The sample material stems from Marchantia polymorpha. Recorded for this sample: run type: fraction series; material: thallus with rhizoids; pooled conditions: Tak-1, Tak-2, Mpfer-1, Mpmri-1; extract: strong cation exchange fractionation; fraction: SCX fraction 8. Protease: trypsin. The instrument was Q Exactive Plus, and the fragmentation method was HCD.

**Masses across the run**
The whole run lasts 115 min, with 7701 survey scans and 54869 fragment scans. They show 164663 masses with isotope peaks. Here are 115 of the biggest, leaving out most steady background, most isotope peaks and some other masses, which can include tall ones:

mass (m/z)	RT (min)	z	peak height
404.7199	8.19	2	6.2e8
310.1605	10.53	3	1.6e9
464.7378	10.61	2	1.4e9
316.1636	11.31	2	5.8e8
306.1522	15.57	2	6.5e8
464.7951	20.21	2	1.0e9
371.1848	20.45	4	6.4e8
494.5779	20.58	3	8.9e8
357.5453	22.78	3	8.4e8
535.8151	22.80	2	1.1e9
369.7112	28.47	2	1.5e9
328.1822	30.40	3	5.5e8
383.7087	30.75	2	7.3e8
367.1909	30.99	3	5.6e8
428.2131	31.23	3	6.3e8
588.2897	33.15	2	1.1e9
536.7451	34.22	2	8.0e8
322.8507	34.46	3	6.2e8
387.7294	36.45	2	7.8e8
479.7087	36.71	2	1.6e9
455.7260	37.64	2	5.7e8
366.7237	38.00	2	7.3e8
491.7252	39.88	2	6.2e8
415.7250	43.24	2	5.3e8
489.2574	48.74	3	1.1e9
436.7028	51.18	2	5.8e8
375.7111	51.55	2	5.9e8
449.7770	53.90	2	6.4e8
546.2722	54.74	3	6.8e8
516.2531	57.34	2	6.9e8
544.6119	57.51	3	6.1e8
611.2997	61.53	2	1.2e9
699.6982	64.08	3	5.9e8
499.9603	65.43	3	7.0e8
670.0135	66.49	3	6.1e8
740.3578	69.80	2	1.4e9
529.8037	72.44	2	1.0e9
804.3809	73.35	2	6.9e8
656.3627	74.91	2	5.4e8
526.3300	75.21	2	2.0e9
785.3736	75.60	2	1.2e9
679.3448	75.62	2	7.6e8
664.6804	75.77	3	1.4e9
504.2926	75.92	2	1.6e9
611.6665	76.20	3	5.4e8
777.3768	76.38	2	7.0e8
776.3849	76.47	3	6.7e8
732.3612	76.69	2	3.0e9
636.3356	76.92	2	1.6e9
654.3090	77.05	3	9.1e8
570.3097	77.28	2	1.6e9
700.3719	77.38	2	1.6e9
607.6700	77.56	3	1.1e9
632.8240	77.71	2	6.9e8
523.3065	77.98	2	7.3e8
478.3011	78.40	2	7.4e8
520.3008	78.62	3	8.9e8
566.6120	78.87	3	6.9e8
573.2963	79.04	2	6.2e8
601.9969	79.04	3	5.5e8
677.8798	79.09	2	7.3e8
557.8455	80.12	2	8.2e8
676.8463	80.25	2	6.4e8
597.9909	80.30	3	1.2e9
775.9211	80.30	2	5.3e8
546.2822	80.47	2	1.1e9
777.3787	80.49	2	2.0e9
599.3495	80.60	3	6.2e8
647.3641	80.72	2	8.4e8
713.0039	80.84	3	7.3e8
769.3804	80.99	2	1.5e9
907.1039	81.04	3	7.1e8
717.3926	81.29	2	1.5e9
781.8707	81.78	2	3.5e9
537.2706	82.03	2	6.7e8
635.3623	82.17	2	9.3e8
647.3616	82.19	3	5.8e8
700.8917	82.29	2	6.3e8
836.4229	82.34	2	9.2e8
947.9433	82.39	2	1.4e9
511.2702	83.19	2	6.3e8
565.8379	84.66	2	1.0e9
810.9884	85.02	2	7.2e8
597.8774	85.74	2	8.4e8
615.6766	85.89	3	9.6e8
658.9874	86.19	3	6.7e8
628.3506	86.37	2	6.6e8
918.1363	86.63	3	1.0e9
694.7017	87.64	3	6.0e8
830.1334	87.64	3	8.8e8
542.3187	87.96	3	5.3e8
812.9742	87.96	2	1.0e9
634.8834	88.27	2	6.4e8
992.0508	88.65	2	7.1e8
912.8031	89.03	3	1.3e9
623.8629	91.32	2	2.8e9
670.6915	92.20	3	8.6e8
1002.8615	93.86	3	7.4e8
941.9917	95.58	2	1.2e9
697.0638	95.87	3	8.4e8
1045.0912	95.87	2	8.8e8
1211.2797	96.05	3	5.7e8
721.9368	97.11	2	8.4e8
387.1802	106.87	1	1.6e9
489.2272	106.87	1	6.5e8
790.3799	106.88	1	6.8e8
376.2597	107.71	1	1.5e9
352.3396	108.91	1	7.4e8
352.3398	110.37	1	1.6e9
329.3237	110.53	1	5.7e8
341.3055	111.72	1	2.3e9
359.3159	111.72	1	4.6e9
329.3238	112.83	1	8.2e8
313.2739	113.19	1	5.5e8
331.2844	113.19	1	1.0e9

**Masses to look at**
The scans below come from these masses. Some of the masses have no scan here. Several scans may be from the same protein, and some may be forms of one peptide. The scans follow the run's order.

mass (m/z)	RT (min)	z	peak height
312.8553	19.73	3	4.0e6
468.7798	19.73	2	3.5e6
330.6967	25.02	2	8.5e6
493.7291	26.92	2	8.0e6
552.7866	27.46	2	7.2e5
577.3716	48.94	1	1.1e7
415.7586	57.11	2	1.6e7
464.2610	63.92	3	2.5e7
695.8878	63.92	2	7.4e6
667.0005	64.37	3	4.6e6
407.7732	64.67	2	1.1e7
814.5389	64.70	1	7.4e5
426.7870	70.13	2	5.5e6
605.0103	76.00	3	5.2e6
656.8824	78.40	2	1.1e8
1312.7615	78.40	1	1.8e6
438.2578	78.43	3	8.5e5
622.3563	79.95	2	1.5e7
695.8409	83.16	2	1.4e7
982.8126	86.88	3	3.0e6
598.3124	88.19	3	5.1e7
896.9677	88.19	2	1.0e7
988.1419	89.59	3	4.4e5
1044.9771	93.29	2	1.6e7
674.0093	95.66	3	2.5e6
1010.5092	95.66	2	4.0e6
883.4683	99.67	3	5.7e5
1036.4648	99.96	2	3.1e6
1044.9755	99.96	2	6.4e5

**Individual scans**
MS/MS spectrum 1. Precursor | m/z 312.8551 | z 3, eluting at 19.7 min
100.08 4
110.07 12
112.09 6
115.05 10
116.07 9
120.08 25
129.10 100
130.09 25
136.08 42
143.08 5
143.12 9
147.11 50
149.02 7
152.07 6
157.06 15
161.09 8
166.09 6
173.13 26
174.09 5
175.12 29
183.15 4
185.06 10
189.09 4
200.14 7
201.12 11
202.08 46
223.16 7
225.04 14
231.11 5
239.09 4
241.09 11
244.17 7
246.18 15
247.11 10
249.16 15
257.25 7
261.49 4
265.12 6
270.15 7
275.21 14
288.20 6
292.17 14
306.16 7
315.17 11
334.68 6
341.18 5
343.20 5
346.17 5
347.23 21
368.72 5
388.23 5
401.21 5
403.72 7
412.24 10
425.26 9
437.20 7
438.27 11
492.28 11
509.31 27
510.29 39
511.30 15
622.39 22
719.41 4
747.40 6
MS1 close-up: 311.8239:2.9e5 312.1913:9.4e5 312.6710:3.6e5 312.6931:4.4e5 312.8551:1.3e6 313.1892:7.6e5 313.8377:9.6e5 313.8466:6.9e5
Rank 1: ISNLAYKK [0.99]
From: Ricin B lectin domain-containing protein (AXG93_2646s1090, A0A176W4Q4)
Matched peaks: {"147.11": "y1+", "275.21": "y2+", "438.27": "y3+", "509.31": "y4+", "622.39": "y5+", "368.72": "y6++", "412.24": "y7++", "201.12": "b2+", "315.17": "b3+", "129.10": "y1-H2O+", "130.09": "y1-NH3+", "492.28": "y4-NH3+", "719.41": "y6-NH3+", "403.72": "y7-NH3++", "173.13": "a2+", "136.08": "immonium Y"}

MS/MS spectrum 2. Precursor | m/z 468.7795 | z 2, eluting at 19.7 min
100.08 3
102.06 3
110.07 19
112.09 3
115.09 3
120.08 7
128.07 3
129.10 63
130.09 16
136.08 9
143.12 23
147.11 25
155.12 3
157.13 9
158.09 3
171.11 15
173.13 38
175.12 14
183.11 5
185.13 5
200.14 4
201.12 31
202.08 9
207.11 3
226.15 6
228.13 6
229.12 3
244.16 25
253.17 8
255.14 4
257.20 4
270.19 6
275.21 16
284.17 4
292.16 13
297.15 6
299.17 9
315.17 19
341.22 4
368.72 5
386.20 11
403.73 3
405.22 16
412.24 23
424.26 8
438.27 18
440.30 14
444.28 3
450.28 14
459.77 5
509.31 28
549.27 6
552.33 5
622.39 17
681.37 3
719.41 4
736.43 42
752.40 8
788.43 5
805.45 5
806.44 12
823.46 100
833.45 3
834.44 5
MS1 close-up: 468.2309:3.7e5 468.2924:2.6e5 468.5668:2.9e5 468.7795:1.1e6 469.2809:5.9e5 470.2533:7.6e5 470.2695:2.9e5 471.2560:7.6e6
The same neutral mass as scan 1, in a different charge state and at about the same time. The peaks in common include scan 1's b3+, y1+, y2+, y3+, y4+, y5+, y6++ and y7++.
Rank 1: ISNLAYKK [0.99]
From: Ricin B lectin domain-containing protein (AXG93_2646s1090, A0A176W4Q4)
Matched peaks: {"147.11": "y1+", "275.21": "y2+", "438.27": "y3+", "509.31": "y4+", "622.39": "y5+", "736.43": "y6+", "368.72": "y6++", "823.46": "y7+", "412.24": "y7++", "201.12": "b2+", "315.17": "b3+", "129.10": "y1-H2O+", "130.09": "y1-NH3+", "257.20": "y2-H2O+", "719.41": "y6-NH3+", "805.45": "y7-H2O+", "806.44": "y7-NH3+", "403.73": "y7-NH3++", "183.11": "b2-H2O+", "297.15": "b3-H2O+", "173.13": "a2+", "459.77": "precursor-H2O++", "157.13": "LA-CO internal", "185.13": "LA internal", "200.14": "NL-CO internal", "202.08": "SN internal", "228.13": "NL internal", "292.16": "YK internal", "299.17": "NLA internal", "386.20": "SNLA internal", "136.08": "immonium Y"}

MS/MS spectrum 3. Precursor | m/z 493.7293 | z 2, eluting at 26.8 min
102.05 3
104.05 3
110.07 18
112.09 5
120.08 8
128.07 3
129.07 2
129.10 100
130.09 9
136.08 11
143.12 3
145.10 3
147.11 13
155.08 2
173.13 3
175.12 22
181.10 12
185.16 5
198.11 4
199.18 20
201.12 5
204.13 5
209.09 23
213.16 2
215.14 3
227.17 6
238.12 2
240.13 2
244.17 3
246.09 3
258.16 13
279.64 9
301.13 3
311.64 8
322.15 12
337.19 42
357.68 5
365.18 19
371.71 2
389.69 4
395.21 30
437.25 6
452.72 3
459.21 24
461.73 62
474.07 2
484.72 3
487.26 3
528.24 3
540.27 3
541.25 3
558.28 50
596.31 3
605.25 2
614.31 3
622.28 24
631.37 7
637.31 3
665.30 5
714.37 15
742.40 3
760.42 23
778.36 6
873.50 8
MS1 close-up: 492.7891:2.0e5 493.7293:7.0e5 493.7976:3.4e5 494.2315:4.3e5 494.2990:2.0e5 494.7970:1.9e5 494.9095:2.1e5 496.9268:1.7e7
Rank 1: (-17.03)-QPGVYHM(+15.99)R [0.99]
From: Ricin B lectin domain-containing protein (AXG93_2646s1090, A0A176W4Q4)
Matched peaks: {"175.12": "y1+", "322.15": "y2+", "459.21": "y3+", "622.28": "y4+", "311.64": "y4++", "778.36": "y6+", "389.69": "y6++", "209.09": "b2+", "365.18": "b4+", "528.24": "b5+", "665.30": "b6+", "258.16": "y2-CH4SO+", "395.21": "y3-CH4SO+", "558.28": "y4-CH4SO+", "605.25": "y4-NH3+", "279.64": "y4-CH4SO++", "714.37": "y6-CH4SO+", "357.68": "y6-CH4SO++", "181.10": "a2+", "238.12": "a3+", "337.19": "a4+", "637.31": "a6+", "461.73": "precursor-CH4SO++", "484.72": "precursor-H2O++", "104.05": "immonium M", "110.07": "immonium H", "112.09": "immonium R-NH3", "136.08": "immonium Y"}

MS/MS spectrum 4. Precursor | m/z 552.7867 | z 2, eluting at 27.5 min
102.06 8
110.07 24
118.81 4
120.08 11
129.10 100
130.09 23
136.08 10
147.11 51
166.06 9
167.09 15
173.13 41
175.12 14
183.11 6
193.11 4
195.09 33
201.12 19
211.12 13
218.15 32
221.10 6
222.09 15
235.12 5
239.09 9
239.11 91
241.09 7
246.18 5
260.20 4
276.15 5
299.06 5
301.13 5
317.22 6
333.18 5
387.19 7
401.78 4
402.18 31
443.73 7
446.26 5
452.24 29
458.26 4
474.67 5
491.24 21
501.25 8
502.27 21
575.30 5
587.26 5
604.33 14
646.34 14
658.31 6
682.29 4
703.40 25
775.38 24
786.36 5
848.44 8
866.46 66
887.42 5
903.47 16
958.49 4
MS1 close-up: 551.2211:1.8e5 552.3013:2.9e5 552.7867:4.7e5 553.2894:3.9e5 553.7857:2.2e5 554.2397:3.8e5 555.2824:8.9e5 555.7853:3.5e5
Rank 1: THYVLGTDAK [0.99]
From: Ricin B lectin domain-containing protein (AXG93_2646s1090, A0A176W4Q4)
Matched peaks: {"147.11": "y1+", "218.15": "y2+", "333.18": "y3+", "491.24": "y5+", "604.33": "y6+", "703.40": "y7+", "866.46": "y8+", "502.27": "y9++", "239.11": "b2+", "402.18": "b3+", "501.25": "b4+", "887.42": "b8+", "129.10": "y1-H2O+", "130.09": "y1-NH3+", "201.12": "y2-NH3+", "848.44": "y8-H2O+", "221.10": "b2-H2O+", "211.12": "a2+", "301.13": "HY internal", "387.19": "LGTD internal", "110.07": "immonium H", "136.08": "immonium Y"}

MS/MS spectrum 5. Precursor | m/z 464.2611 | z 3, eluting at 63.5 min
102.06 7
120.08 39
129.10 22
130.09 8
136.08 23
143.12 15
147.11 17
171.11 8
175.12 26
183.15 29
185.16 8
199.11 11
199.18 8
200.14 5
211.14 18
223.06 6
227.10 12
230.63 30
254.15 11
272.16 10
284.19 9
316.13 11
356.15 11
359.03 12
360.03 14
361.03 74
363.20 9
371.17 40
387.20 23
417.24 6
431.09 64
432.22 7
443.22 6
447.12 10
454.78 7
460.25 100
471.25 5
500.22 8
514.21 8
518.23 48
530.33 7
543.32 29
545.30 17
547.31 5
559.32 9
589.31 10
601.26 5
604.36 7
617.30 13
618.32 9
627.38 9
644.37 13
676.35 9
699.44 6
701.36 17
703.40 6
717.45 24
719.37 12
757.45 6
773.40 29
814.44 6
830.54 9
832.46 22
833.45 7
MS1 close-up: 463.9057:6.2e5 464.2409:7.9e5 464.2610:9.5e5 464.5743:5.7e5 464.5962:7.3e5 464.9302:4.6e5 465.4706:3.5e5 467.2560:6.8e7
Rank 1: KDQVFTLVPSTR [0.99]
From: Ricin B lectin domain-containing protein (AXG93_2646s1090, A0A176W4Q4)
Matched peaks: {"175.12": "y1+", "363.20": "y3+", "460.25": "y4+", "230.63": "y4++", "559.32": "y5+", "471.25": "b4+", "719.37": "b6+", "832.46": "b7+", "443.22": "y4-NH3+", "227.10": "b2-NH3+", "701.36": "b6-H2O+", "814.44": "b7-H2O+", "120.08": "immonium F"}

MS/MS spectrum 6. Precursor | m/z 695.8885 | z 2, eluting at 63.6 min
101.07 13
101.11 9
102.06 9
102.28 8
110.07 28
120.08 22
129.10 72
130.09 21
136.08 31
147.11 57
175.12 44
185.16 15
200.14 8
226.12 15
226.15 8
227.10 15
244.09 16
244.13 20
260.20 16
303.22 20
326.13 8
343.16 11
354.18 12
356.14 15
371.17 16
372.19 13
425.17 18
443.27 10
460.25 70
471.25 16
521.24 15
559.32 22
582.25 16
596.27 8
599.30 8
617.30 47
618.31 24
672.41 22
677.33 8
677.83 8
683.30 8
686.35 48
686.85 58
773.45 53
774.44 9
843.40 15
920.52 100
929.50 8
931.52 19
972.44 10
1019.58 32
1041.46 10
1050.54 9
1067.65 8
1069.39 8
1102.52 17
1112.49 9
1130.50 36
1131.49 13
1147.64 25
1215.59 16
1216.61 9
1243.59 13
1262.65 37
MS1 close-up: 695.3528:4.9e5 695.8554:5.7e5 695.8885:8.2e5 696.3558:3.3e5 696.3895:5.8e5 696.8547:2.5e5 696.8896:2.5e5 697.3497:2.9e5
Same neutral mass as scan 5, at another charge and at about the same time. Recurring here: scan 5's b4+, y1+, y4+ and y5+.
Rank 1: KDQVFTLVPSTR [0.99]
From: Ricin B lectin domain-containing protein (AXG93_2646s1090, A0A176W4Q4)
Matched peaks: {"175.12": "y1+", "460.25": "y4+", "559.32": "y5+", "672.41": "y6+", "773.45": "y7+", "920.52": "y8+", "1019.58": "y9+", "1147.64": "y10+", "1262.65": "y11+", "244.13": "b2+", "372.19": "b3+", "471.25": "b4+", "618.31": "b5+", "931.52": "b8+", "226.12": "b2-H2O+", "227.10": "b2-NH3+", "354.18": "b3-H2O+", "101.11": "a1+", "244.09": "DQ internal", "343.16": "DQV internal", "101.07": "immonium Q", "120.08": "immonium F"}

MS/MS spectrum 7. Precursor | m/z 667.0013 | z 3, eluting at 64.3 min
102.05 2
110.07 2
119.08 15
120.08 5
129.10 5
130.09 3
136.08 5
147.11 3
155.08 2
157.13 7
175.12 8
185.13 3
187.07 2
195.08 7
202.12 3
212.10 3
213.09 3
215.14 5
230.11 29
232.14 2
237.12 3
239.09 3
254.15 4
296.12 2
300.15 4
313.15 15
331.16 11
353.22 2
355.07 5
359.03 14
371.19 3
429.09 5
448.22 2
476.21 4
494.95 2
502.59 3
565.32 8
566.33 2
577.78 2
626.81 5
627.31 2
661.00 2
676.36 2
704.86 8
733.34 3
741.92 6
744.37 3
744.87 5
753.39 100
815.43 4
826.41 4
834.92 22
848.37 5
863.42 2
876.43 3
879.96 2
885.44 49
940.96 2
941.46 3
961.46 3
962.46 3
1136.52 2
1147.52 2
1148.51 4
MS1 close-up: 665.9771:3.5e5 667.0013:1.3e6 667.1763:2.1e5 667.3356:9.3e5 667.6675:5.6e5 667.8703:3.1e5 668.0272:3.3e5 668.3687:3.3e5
Rank 1: TQTYPGVVSSAEVDAYRR [0.90]
From: RNA helicase (AXG93_4548s1280, A0A176W8N1)
Matched peaks: {"175.12": "y1+", "565.32": "y4+", "626.81": "y11++", "704.86": "y13++", "753.39": "y14++", "834.92": "y15++", "885.44": "y16++", "230.11": "b2+", "331.16": "b3+", "962.46": "y8-NH3+", "1136.52": "y10-NH3+", "744.87": "y14-NH3++", "826.41": "y15-NH3++", "876.43": "y16-H2O++", "940.96": "y17-NH3++", "212.10": "b2-H2O+", "213.09": "b2-NH3+", "313.15": "b3-H2O+", "476.21": "b4-H2O+", "202.12": "a2+", "155.08": "PG internal", "187.07": "DA internal", "254.15": "PGV internal", "300.15": "AEV internal", "353.22": "PGVV internal", "102.05": "immonium E", "136.08": "immonium Y", "941.46": "y17-NH3++ M+1"}

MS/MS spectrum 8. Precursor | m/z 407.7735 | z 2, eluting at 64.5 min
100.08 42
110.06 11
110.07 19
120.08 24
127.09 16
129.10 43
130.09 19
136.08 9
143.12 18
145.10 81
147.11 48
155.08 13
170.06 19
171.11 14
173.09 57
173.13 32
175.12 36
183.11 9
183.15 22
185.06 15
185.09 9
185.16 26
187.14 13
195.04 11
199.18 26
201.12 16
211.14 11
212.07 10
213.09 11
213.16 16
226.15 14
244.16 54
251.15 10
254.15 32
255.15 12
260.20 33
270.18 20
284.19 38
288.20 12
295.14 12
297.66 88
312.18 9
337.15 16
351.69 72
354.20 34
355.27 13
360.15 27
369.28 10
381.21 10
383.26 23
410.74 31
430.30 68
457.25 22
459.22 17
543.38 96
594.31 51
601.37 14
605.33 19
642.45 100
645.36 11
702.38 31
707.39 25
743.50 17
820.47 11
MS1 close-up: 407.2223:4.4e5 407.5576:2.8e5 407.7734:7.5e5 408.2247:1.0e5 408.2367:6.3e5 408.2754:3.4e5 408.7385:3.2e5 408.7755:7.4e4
Rank 1: ATVIGLIK [0.90]; else ATVLGLLK [0.05]
The sequence fits with Ile and with Leu.
From: a variant or close relative of Branched-chain-amino-acid aminotransferase-like protein 1 (Mp_3g07830, A0AAF6AYH8)
Matched peaks for the first candidate: {"147.11": "y1+", "260.20": "y2+", "430.30": "y4+", "543.38": "y5+", "642.45": "y6+", "743.50": "y7+", "173.09": "b2+", "129.10": "y1-H2O+", "130.09": "y1-NH3+", "355.27": "y3-H2O+", "155.08": "b2-H2O+", "254.15": "b3-H2O+", "145.10": "a2+", "244.16": "a3+", "270.18": "VIG internal", "284.19": "IGL internal", "383.26": "VIGL internal"}

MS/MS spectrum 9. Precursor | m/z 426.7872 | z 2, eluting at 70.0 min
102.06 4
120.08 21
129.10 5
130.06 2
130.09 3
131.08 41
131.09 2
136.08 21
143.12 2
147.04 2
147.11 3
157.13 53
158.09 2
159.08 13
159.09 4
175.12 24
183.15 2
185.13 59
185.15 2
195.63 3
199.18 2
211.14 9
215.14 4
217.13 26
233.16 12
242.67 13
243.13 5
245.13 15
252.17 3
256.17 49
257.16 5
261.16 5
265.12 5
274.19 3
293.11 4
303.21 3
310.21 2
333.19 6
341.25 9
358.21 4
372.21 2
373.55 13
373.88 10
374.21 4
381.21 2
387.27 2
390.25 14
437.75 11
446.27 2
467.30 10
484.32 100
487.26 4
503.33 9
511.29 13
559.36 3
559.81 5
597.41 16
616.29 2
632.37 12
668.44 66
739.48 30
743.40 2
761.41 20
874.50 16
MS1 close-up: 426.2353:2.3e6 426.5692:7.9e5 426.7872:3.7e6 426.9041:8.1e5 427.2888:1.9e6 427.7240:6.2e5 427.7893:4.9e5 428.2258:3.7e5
Rank 1: LAAIPLVR [0.99]
From: RNA helicase (AXG93_4548s1280, A0A176W8N1)
Matched peaks: {"175.12": "y1+", "274.19": "y2+", "387.27": "y3+", "484.32": "y4+", "242.67": "y4++", "597.41": "y5+", "668.44": "y6+", "739.48": "y7+", "185.13": "b2+", "256.17": "b3+", "158.09": "y1-NH3+", "257.16": "y2-NH3+", "467.30": "y4-NH3+", "157.13": "a2+", "183.15": "IP-CO internal", "211.14": "IP internal", "310.21": "PLV internal"}
Probable second peptide in the scan: SAPFLEELSKR/3 at m/z 426.23, with b2+ 159.08, y2+ 303.21, y3+ 390.25, y4+ 503.33, y5+ 632.37, y6+ 761.41, y7+ 874.50

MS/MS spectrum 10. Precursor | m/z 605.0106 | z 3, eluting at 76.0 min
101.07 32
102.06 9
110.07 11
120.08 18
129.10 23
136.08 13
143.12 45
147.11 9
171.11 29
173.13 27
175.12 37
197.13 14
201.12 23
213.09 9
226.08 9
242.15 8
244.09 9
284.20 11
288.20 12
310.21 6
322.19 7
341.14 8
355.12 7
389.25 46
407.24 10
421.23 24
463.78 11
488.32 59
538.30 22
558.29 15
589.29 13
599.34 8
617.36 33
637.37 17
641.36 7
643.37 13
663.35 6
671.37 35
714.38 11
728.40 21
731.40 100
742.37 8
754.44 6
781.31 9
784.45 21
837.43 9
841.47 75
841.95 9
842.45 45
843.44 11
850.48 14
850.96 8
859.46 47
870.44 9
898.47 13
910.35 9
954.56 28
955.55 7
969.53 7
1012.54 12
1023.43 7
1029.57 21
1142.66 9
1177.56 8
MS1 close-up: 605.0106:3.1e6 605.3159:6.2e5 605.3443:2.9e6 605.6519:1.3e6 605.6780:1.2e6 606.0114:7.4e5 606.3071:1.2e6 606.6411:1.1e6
Rank 1: LSGDKGIIGLQNEVTLR [0.99]
From: Ricin B lectin domain-containing protein (AXG93_2646s1090, A0A176W4Q4)
Matched peaks: {"175.12": "y1+", "288.20": "y2+", "389.25": "y3+", "488.32": "y4+", "617.36": "y5+", "731.40": "y6+", "859.46": "y7+", "1029.57": "y9+", "1142.66": "y10+", "850.48": "y16++", "201.12": "b2+", "558.29": "b6+", "671.37": "b7+", "784.45": "b8+", "841.47": "b9+", "954.56": "b10+", "663.35": "b13++", "714.38": "y6-NH3+", "421.23": "y7-H2O++", "1012.54": "y9-NH3+", "841.95": "y16-NH3++", "173.13": "a2+", "643.37": "a7+", "143.12": "GI-CO internal", "171.11": "GI internal", "226.08": "NE-H2O internal", "242.15": "LQ internal", "244.09": "NE internal", "284.20": "GII internal", "101.07": "immonium Q", "102.06": "immonium E"}

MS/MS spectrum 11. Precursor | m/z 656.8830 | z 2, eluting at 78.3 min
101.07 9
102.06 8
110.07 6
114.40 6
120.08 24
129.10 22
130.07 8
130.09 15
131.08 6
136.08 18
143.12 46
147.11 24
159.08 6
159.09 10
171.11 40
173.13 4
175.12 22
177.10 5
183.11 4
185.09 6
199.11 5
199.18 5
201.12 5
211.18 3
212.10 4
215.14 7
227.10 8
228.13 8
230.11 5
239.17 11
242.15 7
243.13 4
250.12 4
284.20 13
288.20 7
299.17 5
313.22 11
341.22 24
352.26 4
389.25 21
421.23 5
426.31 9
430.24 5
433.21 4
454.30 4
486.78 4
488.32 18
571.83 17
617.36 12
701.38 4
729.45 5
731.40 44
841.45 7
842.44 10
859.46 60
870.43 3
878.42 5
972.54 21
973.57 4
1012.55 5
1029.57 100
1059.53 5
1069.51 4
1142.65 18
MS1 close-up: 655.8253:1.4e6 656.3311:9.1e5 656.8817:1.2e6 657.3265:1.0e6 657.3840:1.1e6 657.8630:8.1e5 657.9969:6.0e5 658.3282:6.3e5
Compared with scan 10, the neutral mass is about 500.26 Da lighter. The peaks in common include that scan's y2+, y3+, y4+, y5+, y6+, y7+, y9+ and y10+. Moved by the same mass: that scan's b7+ to 171.11 (b2+ here), b8+ to 284.20 (b3+ here), b9+ to 341.22 (b4+ here), b10+ to 454.30 (b5+ here).
Rank 1: GIIGLQNEVTLR [0.99]
From: Ricin B lectin domain-containing protein (AXG93_2646s1090, A0A176W4Q4)
Matched peaks: {"175.12": "y1+", "288.20": "y2+", "389.25": "y3+", "488.32": "y4+", "617.36": "y5+", "731.40": "y6+", "859.46": "y7+", "430.24": "y7++", "972.54": "y8+", "486.78": "y8++", "1029.57": "y9+", "1142.65": "y10+", "571.83": "y10++", "171.11": "b2+", "284.20": "b3+", "341.22": "b4+", "454.30": "b5+", "841.45": "y7-H2O+", "842.44": "y7-NH3+", "421.23": "y7-H2O++", "1012.55": "y9-NH3+", "143.12": "a2+", "313.22": "a4+", "426.31": "a5+", "173.13": "VT-CO internal", "183.11": "VT-H2O internal", "201.12": "VT internal", "215.14": "TL internal", "242.15": "LQ internal", "299.17": "GLQ internal", "101.07": "immonium Q", "102.06": "immonium E"}

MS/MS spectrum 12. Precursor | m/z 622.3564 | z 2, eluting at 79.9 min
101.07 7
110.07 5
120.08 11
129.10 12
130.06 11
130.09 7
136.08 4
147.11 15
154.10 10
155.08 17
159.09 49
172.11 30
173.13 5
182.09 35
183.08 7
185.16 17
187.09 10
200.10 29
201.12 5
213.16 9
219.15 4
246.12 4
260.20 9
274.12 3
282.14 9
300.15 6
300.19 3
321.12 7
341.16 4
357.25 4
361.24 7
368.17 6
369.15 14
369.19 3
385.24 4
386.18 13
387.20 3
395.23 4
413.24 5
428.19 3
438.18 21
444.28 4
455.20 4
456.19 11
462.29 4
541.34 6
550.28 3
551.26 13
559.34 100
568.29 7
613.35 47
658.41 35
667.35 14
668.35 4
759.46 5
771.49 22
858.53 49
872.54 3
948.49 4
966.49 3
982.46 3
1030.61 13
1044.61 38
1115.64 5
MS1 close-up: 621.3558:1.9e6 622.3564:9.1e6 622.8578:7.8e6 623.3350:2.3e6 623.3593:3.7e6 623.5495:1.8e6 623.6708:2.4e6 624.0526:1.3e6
Rank 1: QAWSLVPTTIK [0.99]
From: Ricin B lectin domain-containing protein (AXG93_2646s1090, A0A176W4Q4)
Matched peaks: {"147.11": "y1+", "260.20": "y2+", "361.24": "y3+", "462.29": "y4+", "559.34": "y5+", "658.41": "y6+", "771.49": "y7+", "858.53": "y8+", "1044.61": "y9+", "1115.64": "y10+", "200.10": "b2+", "386.18": "b3+", "129.10": "y1-H2O+", "130.09": "y1-NH3+", "444.28": "y4-H2O+", "541.34": "y5-H2O+", "182.09": "b2-H2O+", "183.08": "b2-NH3+", "368.17": "b3-H2O+", "369.15": "b3-NH3+", "455.20": "b4-H2O+", "456.19": "b4-NH3+", "568.29": "b5-H2O+", "667.35": "b6-H2O+", "966.49": "b9-H2O+", "101.07": "a1+", "172.11": "a2+", "613.35": "precursor-H2O++", "173.13": "SL-CO internal", "185.16": "LV-CO internal", "201.12": "SL internal", "213.16": "LV internal", "246.12": "WS-CO internal", "274.12": "WS internal", "282.14": "PTT-H2O internal", "300.15": "PTT internal", "300.19": "SLV internal", "387.20": "WSL internal", "413.24": "PTTI internal", "159.09": "immonium W"}

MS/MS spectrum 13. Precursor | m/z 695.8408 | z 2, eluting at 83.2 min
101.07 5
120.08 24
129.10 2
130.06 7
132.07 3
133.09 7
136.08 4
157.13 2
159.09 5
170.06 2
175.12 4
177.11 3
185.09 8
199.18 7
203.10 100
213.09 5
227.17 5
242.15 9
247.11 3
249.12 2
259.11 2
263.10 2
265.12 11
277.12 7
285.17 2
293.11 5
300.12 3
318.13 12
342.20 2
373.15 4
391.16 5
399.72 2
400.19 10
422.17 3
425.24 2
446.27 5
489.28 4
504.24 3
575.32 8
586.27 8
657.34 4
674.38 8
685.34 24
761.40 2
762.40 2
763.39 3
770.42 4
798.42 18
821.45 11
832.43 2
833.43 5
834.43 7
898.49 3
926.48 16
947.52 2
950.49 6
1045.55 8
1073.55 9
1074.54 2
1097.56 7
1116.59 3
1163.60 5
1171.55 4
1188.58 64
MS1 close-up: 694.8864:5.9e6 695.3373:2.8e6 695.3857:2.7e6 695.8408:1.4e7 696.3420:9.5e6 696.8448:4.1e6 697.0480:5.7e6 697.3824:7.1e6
Rank 1: RQDWVLQFDPS [0.99]
From: Ricin B lectin domain-containing protein (AXG93_2646s1090, A0A176W4Q4)
Matched peaks: {"203.10": "y2+", "318.13": "y3+", "285.17": "b2+", "400.19": "b3+", "586.27": "b4+", "685.34": "b5+", "798.42": "b6+", "399.72": "b6++", "926.48": "b7+", "1073.55": "b8+", "1188.58": "b9+", "185.09": "y2-H2O+", "300.12": "y3-H2O+", "1171.55": "b9-NH3+", "657.34": "a5+", "770.42": "a6+", "898.49": "a7+", "1045.55": "a8+", "213.09": "DP internal", "242.15": "LQ internal", "263.10": "FD internal", "391.16": "QFD internal", "504.24": "LQFD internal", "101.07": "immonium Q", "120.08": "immonium F", "159.09": "immonium W"}

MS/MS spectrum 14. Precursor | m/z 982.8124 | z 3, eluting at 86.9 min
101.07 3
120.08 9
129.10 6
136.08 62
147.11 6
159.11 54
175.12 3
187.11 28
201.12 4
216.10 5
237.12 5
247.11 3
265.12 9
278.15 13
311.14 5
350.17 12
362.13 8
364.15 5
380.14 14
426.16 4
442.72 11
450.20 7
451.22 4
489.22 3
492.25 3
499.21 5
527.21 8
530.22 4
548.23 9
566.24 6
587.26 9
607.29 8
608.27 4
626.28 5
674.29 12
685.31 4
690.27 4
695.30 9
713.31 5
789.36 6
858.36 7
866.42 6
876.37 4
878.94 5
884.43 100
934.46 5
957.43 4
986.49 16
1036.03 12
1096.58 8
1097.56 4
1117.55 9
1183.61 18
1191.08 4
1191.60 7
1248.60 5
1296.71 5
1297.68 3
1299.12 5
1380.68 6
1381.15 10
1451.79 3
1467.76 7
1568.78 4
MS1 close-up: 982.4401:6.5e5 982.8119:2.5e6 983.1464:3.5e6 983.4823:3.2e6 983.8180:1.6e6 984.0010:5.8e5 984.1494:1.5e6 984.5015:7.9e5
Rank 1: SVYTDFYVSQSTTGNLSLVPLSHGDMK [0.99]
From: Ricin B lectin domain-containing protein (AXG93_2646s1090, A0A176W4Q4)
Matched peaks: {"147.11": "y1+", "278.15": "y2+", "450.20": "y4+", "587.26": "y5+", "674.29": "y6+", "884.43": "y8+", "442.72": "y8++", "492.25": "y9++", "1096.58": "y10+", "1183.61": "y11+", "1467.76": "y14+", "878.94": "y17++", "986.49": "y19++", "1036.03": "y20++", "1117.55": "y21++", "1191.08": "y22++", "1248.60": "y23++", "1299.12": "y24++", "187.11": "b2+", "350.17": "b3+", "451.22": "b4+", "566.24": "b5+", "713.31": "b6+", "876.37": "b7+", "129.10": "y1-H2O+", "866.42": "y8-H2O+", "934.46": "y18-NH3++", "548.23": "b5-H2O+", "695.30": "b6-H2O+", "858.36": "b7-H2O+", "957.43": "b8-H2O+", "159.11": "a2+", "201.12": "LS internal", "216.10": "SQ internal", "237.12": "YT-CO internal", "247.11": "YT-H2O internal", "265.12": "YT internal", "311.14": "FY internal", "362.13": "YTD-H2O internal", "364.15": "TDF internal", "380.14": "YTD internal", "426.16": "DFY internal", "527.21": "YTDF internal", "607.29": "PLSHGD internal", "101.07": "immonium Q", "120.08": "immonium F", "136.08": "immonium Y"}

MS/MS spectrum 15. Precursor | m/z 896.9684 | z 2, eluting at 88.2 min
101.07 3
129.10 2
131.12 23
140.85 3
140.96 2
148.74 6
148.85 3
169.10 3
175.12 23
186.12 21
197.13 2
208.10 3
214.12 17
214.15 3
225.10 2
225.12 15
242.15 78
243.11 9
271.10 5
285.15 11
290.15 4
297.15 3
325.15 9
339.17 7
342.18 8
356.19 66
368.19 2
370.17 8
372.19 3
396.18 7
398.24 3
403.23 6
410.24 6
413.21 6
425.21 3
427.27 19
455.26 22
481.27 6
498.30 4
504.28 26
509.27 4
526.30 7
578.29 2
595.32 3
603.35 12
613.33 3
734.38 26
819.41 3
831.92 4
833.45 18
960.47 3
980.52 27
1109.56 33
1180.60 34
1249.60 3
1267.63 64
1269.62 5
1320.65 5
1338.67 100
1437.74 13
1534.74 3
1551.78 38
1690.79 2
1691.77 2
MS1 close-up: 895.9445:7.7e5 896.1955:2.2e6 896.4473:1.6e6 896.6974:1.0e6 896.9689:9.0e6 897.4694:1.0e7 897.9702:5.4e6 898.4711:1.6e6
Rank 1: LQNVASAEFVMVTLDR [0.99]
From: Ricin B lectin domain-containing protein (AXG93_2646s1090, A0A176W4Q4)
Matched peaks: {"175.12": "y1+", "290.15": "y2+", "403.23": "y3+", "504.28": "y4+", "603.35": "y5+", "734.38": "y6+", "833.45": "y7+", "980.52": "y8+", "1109.56": "y9+", "1180.60": "y10+", "1267.63": "y11+", "1338.67": "y12+", "1437.74": "y13+", "1551.78": "y14+", "242.15": "b2+", "356.19": "b3+", "455.26": "b4+", "526.30": "b5+", "613.33": "b6+", "1320.65": "y12-H2O+", "831.92": "y15-NH3++", "225.12": "b2-NH3+", "339.17": "b3-NH3+", "509.27": "b5-NH3+", "595.32": "b6-H2O+", "214.15": "a2+", "498.30": "a5+", "186.12": "NV-CO internal", "214.12": "NV internal", "243.11": "QN internal", "285.15": "NVA internal", "342.18": "QNV internal", "372.19": "NVAS internal", "413.21": "QNVA internal", "101.07": "immonium Q"}

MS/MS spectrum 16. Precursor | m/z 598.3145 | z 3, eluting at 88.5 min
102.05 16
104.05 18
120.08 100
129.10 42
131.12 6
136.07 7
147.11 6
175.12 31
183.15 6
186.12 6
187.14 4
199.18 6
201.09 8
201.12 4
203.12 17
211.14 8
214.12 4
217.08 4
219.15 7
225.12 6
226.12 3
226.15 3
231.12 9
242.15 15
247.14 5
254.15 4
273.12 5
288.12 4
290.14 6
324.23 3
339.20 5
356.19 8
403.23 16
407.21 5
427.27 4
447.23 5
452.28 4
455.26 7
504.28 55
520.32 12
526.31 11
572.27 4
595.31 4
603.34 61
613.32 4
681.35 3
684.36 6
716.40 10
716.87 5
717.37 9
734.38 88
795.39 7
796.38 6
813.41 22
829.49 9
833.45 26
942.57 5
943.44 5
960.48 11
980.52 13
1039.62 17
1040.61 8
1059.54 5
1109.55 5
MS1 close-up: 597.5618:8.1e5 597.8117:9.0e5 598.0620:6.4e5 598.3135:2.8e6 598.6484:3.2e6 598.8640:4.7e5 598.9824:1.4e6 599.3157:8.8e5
The same neutral mass as scan 15, at another charge and at about the same time. Recurring here: that scan's y2+, y3+, y4+, y5+, y6+, y7+, y8+ and y9+.
Rank 1: LQNVASAEFVMVTLDR [0.99]
From: Ricin B lectin domain-containing protein (AXG93_2646s1090, A0A176W4Q4)
Matched peaks: {"175.12": "y1+", "290.14": "y2+", "403.23": "y3+", "504.28": "y4+", "603.34": "y5+", "734.38": "y6+", "833.45": "y7+", "980.52": "y8+", "1109.55": "y9+", "242.15": "b2+", "356.19": "b3+", "455.26": "b4+", "613.32": "b6+", "684.36": "b7+", "813.41": "b8+", "960.48": "b9+", "1059.54": "b10+", "273.12": "y2-NH3+", "225.12": "b2-NH3+", "595.31": "b6-H2O+", "795.39": "b8-H2O+", "796.38": "b8-NH3+", "943.44": "b9-NH3+", "427.27": "a4+", "186.12": "NV-CO internal", "201.09": "AE internal", "201.12": "VT internal", "203.12": "VM-CO internal", "214.12": "NV internal", "219.15": "FV-CO internal", "231.12": "VM internal", "247.14": "FV internal", "288.12": "SAE internal", "102.05": "immonium E", "104.05": "immonium M", "120.08": "immonium F"}

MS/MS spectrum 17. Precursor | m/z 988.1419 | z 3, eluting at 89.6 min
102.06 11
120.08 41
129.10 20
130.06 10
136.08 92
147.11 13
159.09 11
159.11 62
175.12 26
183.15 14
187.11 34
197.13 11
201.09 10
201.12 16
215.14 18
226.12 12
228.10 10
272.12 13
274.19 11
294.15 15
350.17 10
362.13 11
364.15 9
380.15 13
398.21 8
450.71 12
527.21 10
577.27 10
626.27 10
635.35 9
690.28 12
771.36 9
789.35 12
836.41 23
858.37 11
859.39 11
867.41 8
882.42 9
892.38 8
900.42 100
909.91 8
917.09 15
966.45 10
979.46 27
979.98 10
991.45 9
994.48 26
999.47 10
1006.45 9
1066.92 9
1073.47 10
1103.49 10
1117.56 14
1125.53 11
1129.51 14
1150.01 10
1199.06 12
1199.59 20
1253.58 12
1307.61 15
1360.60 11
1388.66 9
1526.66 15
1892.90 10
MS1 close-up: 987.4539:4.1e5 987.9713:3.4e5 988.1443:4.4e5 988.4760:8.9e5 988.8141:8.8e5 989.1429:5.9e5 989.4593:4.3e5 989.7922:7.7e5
Relative to scan 14, the neutral mass is about 15.99 Da heavier. Shared peaks include scan 14's b2+, b3+ and y1+. Moved by the same mass, divided by the ion's charge: that scan's y2+ to 294.15, y6+ to 690.28, y8+ to 900.42, y8++ to 450.71, y11+ to 1199.59.
Rank 1: SVYTDFYVSQSTTGNLSLVPLSHGDM(+15.99)K [0.90]
From: Ricin B lectin domain-containing protein (AXG93_2646s1090, A0A176W4Q4)
Matched peaks: {"147.11": "y1+", "294.15": "y2+", "690.28": "y6+", "900.42": "y8+", "450.71": "y8++", "1199.59": "y11+", "994.48": "y19++", "1388.66": "y25++", "187.11": "b2+", "350.17": "b3+", "129.10": "y1-H2O+", "882.42": "y8-H2O+", "858.37": "b7-H2O+", "1360.60": "b12-H2O+", "159.11": "a2+", "197.13": "VP internal", "201.12": "LS internal", "527.21": "YTDF internal", "120.08": "immonium F", "136.08": "immonium Y"}

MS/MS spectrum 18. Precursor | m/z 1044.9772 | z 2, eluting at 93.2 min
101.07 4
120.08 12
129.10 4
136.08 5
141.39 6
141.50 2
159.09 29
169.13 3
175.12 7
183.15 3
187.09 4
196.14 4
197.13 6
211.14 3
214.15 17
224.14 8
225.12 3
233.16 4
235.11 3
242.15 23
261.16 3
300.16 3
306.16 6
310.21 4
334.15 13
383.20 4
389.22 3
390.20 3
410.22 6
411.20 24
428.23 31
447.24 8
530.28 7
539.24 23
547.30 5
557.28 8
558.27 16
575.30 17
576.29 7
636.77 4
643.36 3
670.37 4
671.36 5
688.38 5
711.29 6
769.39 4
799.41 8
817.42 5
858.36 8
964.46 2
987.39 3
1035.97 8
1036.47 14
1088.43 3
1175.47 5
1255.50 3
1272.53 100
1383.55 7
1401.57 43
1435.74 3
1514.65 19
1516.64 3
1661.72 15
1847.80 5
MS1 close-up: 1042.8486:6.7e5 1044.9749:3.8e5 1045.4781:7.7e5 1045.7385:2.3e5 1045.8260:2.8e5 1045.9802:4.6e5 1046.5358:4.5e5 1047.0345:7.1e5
Rank 1: QLWFIEPSTEFGDGC(+57.02)FR [0.99]
From: Ricin B lectin domain-containing protein (AXG93_2646s1090, A0A176W4Q4)
Matched peaks: {"175.12": "y1+", "539.24": "y4+", "711.29": "y6+", "858.36": "y7+", "987.39": "y8+", "1088.43": "y9+", "1175.47": "y10+", "1272.53": "y11+", "636.77": "y11++", "1401.57": "y12+", "1514.65": "y13+", "1661.72": "y14+", "1847.80": "y15+", "242.15": "b2+", "428.23": "b3+", "575.30": "b4+", "688.38": "b5+", "817.42": "b6+", "1255.50": "y11-NH3+", "1383.55": "y12-H2O+", "224.14": "b2-H2O+", "225.12": "b2-NH3+", "410.22": "b3-H2O+", "411.20": "b3-NH3+", "557.28": "b4-H2O+", "558.27": "b4-NH3+", "670.37": "b5-H2O+", "799.41": "b6-H2O+", "101.07": "a1+", "214.15": "a2+", "547.30": "a4+", "1035.97": "precursor-H2O++", "1036.47": "precursor-NH3++", "233.16": "FI-CO internal", "261.16": "FI internal", "334.15": "WF internal", "390.20": "FIE internal", "447.24": "LWF internal", "120.08": "immonium F", "159.09": "immonium W"}

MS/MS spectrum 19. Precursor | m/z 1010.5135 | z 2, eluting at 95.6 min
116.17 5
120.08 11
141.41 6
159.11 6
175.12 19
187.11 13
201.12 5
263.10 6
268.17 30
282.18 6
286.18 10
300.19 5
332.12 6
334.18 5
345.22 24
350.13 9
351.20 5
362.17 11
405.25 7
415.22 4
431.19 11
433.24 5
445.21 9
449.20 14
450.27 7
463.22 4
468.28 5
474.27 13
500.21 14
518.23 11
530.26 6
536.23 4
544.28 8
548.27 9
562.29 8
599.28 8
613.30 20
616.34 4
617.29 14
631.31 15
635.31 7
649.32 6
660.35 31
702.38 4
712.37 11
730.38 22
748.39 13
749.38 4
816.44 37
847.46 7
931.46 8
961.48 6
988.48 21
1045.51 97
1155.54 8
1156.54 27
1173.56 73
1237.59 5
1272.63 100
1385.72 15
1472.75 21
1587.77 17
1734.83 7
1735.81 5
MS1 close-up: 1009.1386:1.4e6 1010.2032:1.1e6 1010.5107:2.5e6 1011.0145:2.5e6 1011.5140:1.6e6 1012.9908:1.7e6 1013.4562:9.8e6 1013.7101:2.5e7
Rank 1: VSVFDSIVQGGDGVWEGLR [0.99]
From: Branched-chain-amino-acid aminotransferase-like protein 1 (Mp_3g07830, A0AAF6AYH8)
Matched peaks: {"175.12": "y1+", "345.22": "y3+", "474.27": "y4+", "660.35": "y5+", "816.44": "y7+", "931.46": "y8+", "988.48": "y9+", "1045.51": "y10+", "1173.56": "y11+", "1272.63": "y12+", "1385.72": "y13+", "1472.75": "y14+", "1587.77": "y15+", "1734.83": "y16+", "187.11": "b2+", "286.18": "b3+", "433.24": "b4+", "548.27": "b5+", "635.31": "b6+", "748.39": "b7+", "847.46": "b8+", "1155.54": "y11-H2O+", "1156.54": "y11-NH3+", "268.17": "b3-H2O+", "530.26": "b5-H2O+", "617.29": "b6-H2O+", "730.38": "b7-H2O+", "159.11": "a2+", "405.25": "a4+", "201.12": "SI internal", "263.10": "FD internal", "282.18": "SIV-H2O internal", "300.19": "SIV internal", "332.12": "FDS-H2O internal", "334.18": "SVF internal", "350.13": "FDS internal", "362.17": "VFD internal", "415.22": "DSIV internal", "449.20": "SVFD internal", "463.22": "FDSI internal", "120.08": "immonium F"}

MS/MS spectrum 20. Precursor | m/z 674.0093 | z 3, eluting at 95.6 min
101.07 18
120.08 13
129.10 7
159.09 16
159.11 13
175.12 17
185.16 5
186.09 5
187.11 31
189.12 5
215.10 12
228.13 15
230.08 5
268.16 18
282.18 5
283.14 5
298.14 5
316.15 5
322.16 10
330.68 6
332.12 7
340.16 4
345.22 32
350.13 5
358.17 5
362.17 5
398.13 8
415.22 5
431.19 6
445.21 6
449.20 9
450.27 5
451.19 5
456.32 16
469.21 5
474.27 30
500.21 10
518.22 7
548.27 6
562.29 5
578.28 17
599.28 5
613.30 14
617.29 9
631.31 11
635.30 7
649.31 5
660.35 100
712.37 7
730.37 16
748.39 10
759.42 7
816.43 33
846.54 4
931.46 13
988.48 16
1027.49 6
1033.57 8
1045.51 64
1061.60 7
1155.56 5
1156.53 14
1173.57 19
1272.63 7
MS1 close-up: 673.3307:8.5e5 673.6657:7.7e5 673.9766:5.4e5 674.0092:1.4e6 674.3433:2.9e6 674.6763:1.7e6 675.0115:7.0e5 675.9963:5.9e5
Same neutral mass as scan 19, at another charge and at about the same time. Recurring here: that scan's y4+, y5+, y7+, y8+, y9+, y10+, y11+ and y12+.
Rank 1: VSVFDSIVQGGDGVWEGLR [0.99]
From: Branched-chain-amino-acid aminotransferase-like protein 1 (Mp_3g07830, A0AAF6AYH8)
Matched peaks: {"175.12": "y1+", "345.22": "y3+", "474.27": "y4+", "660.35": "y5+", "330.68": "y5++", "759.42": "y6+", "816.43": "y7+", "931.46": "y8+", "988.48": "y9+", "1045.51": "y10+", "1173.57": "y11+", "1272.63": "y12+", "187.11": "b2+", "548.27": "b5+", "635.30": "b6+", "748.39": "b7+", "322.16": "y5-NH3++", "1027.49": "y10-H2O+", "1155.56": "y11-H2O+", "1156.53": "y11-NH3+", "578.28": "y11-H2O++", "268.16": "b3-H2O+", "617.29": "b6-H2O+", "730.37": "b7-H2O+", "159.11": "a2+", "186.09": "QG internal", "228.13": "VQ internal", "230.08": "GGD internal", "298.14": "DSI-H2O internal", "316.15": "DSI internal", "332.12": "FDS-H2O internal", "350.13": "FDS internal", "362.17": "VFD internal", "415.22": "DSIV internal", "449.20": "SVFD internal", "101.07": "immonium Q", "120.08": "immonium F", "159.09": "immonium W"}

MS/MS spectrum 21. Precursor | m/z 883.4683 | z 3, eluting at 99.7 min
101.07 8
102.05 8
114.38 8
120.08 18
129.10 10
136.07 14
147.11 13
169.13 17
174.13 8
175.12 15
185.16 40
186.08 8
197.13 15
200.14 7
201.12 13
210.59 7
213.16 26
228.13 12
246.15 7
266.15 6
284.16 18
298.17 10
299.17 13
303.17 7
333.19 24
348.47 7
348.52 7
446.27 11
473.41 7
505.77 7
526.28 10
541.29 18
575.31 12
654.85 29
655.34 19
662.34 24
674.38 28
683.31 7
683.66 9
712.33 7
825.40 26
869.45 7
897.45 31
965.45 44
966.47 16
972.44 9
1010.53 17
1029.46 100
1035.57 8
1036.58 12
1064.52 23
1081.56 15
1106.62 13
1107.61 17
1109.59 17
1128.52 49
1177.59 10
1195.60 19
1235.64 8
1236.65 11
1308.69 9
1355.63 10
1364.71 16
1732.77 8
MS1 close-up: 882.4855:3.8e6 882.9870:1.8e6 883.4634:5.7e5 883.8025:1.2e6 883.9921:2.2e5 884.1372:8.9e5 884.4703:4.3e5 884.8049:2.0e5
Rank 1: VLPVTLDELELANLVGM(+15.99)YSELSAR [0.99]
From: Branched-chain-amino-acid aminotransferase-like protein 1 (Mp_3g07830, A0AAF6AYH8)
Matched peaks: {"175.12": "y1+", "246.15": "y2+", "333.19": "y3+", "446.27": "y4+", "575.31": "y5+", "662.34": "y6+", "825.40": "y7+", "972.44": "y8+", "1029.46": "y9+", "1128.52": "y10+", "1355.63": "y12+", "213.16": "b2+", "1109.59": "b10+", "185.16": "a2+", "298.17": "PVT internal", "299.17": "LAN internal", "526.28": "PVTLD internal", "102.05": "immonium E", "136.07": "immonium Y"}

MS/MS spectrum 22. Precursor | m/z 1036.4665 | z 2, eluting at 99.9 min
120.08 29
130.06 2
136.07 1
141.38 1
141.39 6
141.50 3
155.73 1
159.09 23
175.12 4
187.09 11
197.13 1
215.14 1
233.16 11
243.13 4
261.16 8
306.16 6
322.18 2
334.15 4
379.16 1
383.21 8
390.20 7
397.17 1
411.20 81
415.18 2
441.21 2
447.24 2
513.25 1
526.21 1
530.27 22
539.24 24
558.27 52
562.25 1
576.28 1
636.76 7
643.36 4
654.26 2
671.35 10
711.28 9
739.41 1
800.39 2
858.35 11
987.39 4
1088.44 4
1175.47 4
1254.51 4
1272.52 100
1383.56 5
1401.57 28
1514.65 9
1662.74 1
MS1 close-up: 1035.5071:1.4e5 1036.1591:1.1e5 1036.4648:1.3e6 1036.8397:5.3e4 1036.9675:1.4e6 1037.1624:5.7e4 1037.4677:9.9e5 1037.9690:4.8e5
Compared with scan 18, this peptide measures about 17.02 Da lighter. Shared peaks include scan 18's y7+, y8+, y9+, y10+, y11+, y11++, y12+ and y13+. Moved by the same mass: scan 18's b3+ to 411.20, b4+ to 558.27, b5+ to 671.35, b6+ to 800.39.
Rank 1: (-17.03)-QLWFIEPSTEFGDGC(+57.02)FR [0.99]
From: Ricin B lectin domain-containing protein (AXG93_2646s1090, A0A176W4Q4)
Matched peaks: {"175.12": "y1+", "322.18": "y2+", "539.24": "y4+", "654.26": "y5+", "711.28": "y6+", "858.35": "y7+", "987.39": "y8+", "1088.44": "y9+", "1175.47": "y10+", "1272.52": "y11+", "636.76": "y11++", "1401.57": "y12+", "1514.65": "y13+", "411.20": "b3+", "558.27": "b4+", "671.35": "b5+", "800.39": "b6+", "1254.51": "y11-H2O+", "1383.56": "y12-H2O+", "197.13": "a2+", "383.21": "a3+", "530.27": "a4+", "643.36": "a5+", "215.14": "IE-CO internal", "233.16": "FI-CO internal", "243.13": "IE internal", "261.16": "FI internal", "306.16": "WF-CO internal", "334.15": "WF internal", "390.20": "FIE internal", "415.18": "EPST internal", "447.24": "LWF internal", "562.25": "PSTEF internal", "576.28": "WFIE internal", "120.08": "immonium F", "159.09": "immonium W"}

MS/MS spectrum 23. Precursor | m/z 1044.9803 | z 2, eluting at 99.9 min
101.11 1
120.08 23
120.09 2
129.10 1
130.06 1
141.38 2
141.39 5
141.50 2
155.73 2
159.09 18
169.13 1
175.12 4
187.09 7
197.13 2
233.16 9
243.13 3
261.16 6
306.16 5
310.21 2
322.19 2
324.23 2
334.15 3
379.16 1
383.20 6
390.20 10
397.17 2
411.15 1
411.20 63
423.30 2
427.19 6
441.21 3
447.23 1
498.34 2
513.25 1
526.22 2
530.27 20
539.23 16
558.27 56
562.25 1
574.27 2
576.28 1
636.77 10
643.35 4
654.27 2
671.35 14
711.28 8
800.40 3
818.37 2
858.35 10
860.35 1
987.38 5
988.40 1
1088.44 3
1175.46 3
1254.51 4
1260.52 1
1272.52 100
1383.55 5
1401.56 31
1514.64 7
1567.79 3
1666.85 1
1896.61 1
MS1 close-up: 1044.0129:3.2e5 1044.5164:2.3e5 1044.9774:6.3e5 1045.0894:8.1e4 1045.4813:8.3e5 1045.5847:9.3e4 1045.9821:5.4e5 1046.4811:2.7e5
The same precursor as scan 18, but 7 min later. Shared peaks include that scan's y6+, y7+, y9+, y10+, y11+, y11++, y12+ and y13+.
Rank 1: QLWFIEPSTEFGDGC(+57.02)FR [0.99]
From: Ricin B lectin domain-containing protein (AXG93_2646s1090, A0A176W4Q4)
Matched peaks: {"175.12": "y1+", "322.19": "y2+", "539.23": "y4+", "711.28": "y6+", "858.35": "y7+", "1088.44": "y9+", "1175.46": "y10+", "1272.52": "y11+", "636.77": "y11++", "1401.56": "y12+", "1514.64": "y13+", "1254.51": "y11-H2O+", "1383.55": "y12-H2O+", "411.20": "b3-NH3+", "558.27": "b4-NH3+", "671.35": "b5-NH3+", "800.40": "b6-NH3+", "233.16": "FI-CO internal", "243.13": "IE internal", "261.16": "FI internal", "306.16": "WF-CO internal", "334.15": "WF internal", "390.20": "FIE internal", "447.23": "LWF internal", "562.25": "PSTEF internal", "576.28": "WFIE internal", "120.08": "immonium F", "159.09": "immonium W"}

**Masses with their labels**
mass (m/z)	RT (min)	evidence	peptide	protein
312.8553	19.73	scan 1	ISNLAYKK	Ricin B lectin domain-containing protein (A0A176W4Q4)
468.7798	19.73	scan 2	ISNLAYKK	Ricin B lectin domain-containing protein (A0A176W4Q4)
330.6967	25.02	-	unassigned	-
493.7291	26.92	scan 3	(-17.03)-QPGVYHM(+15.99)R	Ricin B lectin domain-containing protein (A0A176W4Q4)
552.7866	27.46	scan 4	THYVLGTDAK	Ricin B lectin domain-containing protein (A0A176W4Q4)
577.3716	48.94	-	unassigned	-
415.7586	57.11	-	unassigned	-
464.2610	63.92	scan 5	KDQVFTLVPSTR	Ricin B lectin domain-containing protein (A0A176W4Q4)
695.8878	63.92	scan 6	KDQVFTLVPSTR	Ricin B lectin domain-containing protein (A0A176W4Q4)
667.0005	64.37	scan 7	TQTYPGVVSSAEVDAYRR	RNA helicase (A0A176W8N1)
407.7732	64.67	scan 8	ATVIGLIK	a variant or close relative of Branched-chain-amino-acid aminotransferase-like protein 1 (A0AAF6AYH8)
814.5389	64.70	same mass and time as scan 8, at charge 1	ATVIGLIK	a variant or close relative of Branched-chain-amino-acid aminotransferase-like protein 1 (A0AAF6AYH8)
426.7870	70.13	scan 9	LAAIPLVR	RNA helicase (A0A176W8N1)
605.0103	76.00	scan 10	LSGDKGIIGLQNEVTLR	Ricin B lectin domain-containing protein (A0A176W4Q4)
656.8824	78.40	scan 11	GIIGLQNEVTLR	Ricin B lectin domain-containing protein (A0A176W4Q4)
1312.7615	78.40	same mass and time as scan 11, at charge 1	GIIGLQNEVTLR	Ricin B lectin domain-containing protein (A0A176W4Q4)
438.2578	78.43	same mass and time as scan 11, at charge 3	GIIGLQNEVTLR	Ricin B lectin domain-containing protein (A0A176W4Q4)
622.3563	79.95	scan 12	QAWSLVPTTIK	Ricin B lectin domain-containing protein (A0A176W4Q4)
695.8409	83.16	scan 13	RQDWVLQFDPS	Ricin B lectin domain-containing protein (A0A176W4Q4)
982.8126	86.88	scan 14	SVYTDFYVSQSTTGNLSLVPLSHGDMK	Ricin B lectin domain-containing protein (A0A176W4Q4)
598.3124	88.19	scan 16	LQNVASAEFVMVTLDR	Ricin B lectin domain-containing protein (A0A176W4Q4)
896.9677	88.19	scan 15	LQNVASAEFVMVTLDR	Ricin B lectin domain-containing protein (A0A176W4Q4)
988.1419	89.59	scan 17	SVYTDFYVSQSTTGNLSLVPLSHGDM(+15.99)K	Ricin B lectin domain-containing protein (A0A176W4Q4)
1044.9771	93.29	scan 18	QLWFIEPSTEFGDGC(+57.02)FR	Ricin B lectin domain-containing protein (A0A176W4Q4)
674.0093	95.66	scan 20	VSVFDSIVQGGDGVWEGLR	Branched-chain-amino-acid aminotransferase-like protein 1 (A0AAF6AYH8)
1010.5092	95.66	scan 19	VSVFDSIVQGGDGVWEGLR	Branched-chain-amino-acid aminotransferase-like protein 1 (A0AAF6AYH8)
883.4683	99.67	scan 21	VLPVTLDELELANLVGM(+15.99)YSELSAR	Branched-chain-amino-acid aminotransferase-like protein 1 (A0AAF6AYH8)
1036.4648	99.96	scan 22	(-17.03)-QLWFIEPSTEFGDGC(+57.02)FR	Ricin B lectin domain-containing protein (A0A176W4Q4)
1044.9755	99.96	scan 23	QLWFIEPSTEFGDGC(+57.02)FR	Ricin B lectin domain-containing protein (A0A176W4Q4)

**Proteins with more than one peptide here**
- Scans 1, 2, 3, 4, 5, 6, 10, 11, 12, 13, 14, 15, 16, 17, 18, 22 and 23: 11 peptides of Ricin B lectin domain-containing protein (AXG93_2646s1090, A0A176W4Q4). These scans cover residues 133-149, 178-188, 206-213, 219-293 and 299-324 of its 337 residues.
- Scans 7 and 9: 2 peptides of RNA helicase (AXG93_4548s1280, A0A176W8N1). These scans cover residues 121-128 and 185-202 of its 832 residues.
- Scans 8, 19, 20 and 21: 3 peptides of Branched-chain-amino-acid aminotransferase-like protein 1 (Mp_3g07830, A0AAF6AYH8) or of its close relatives.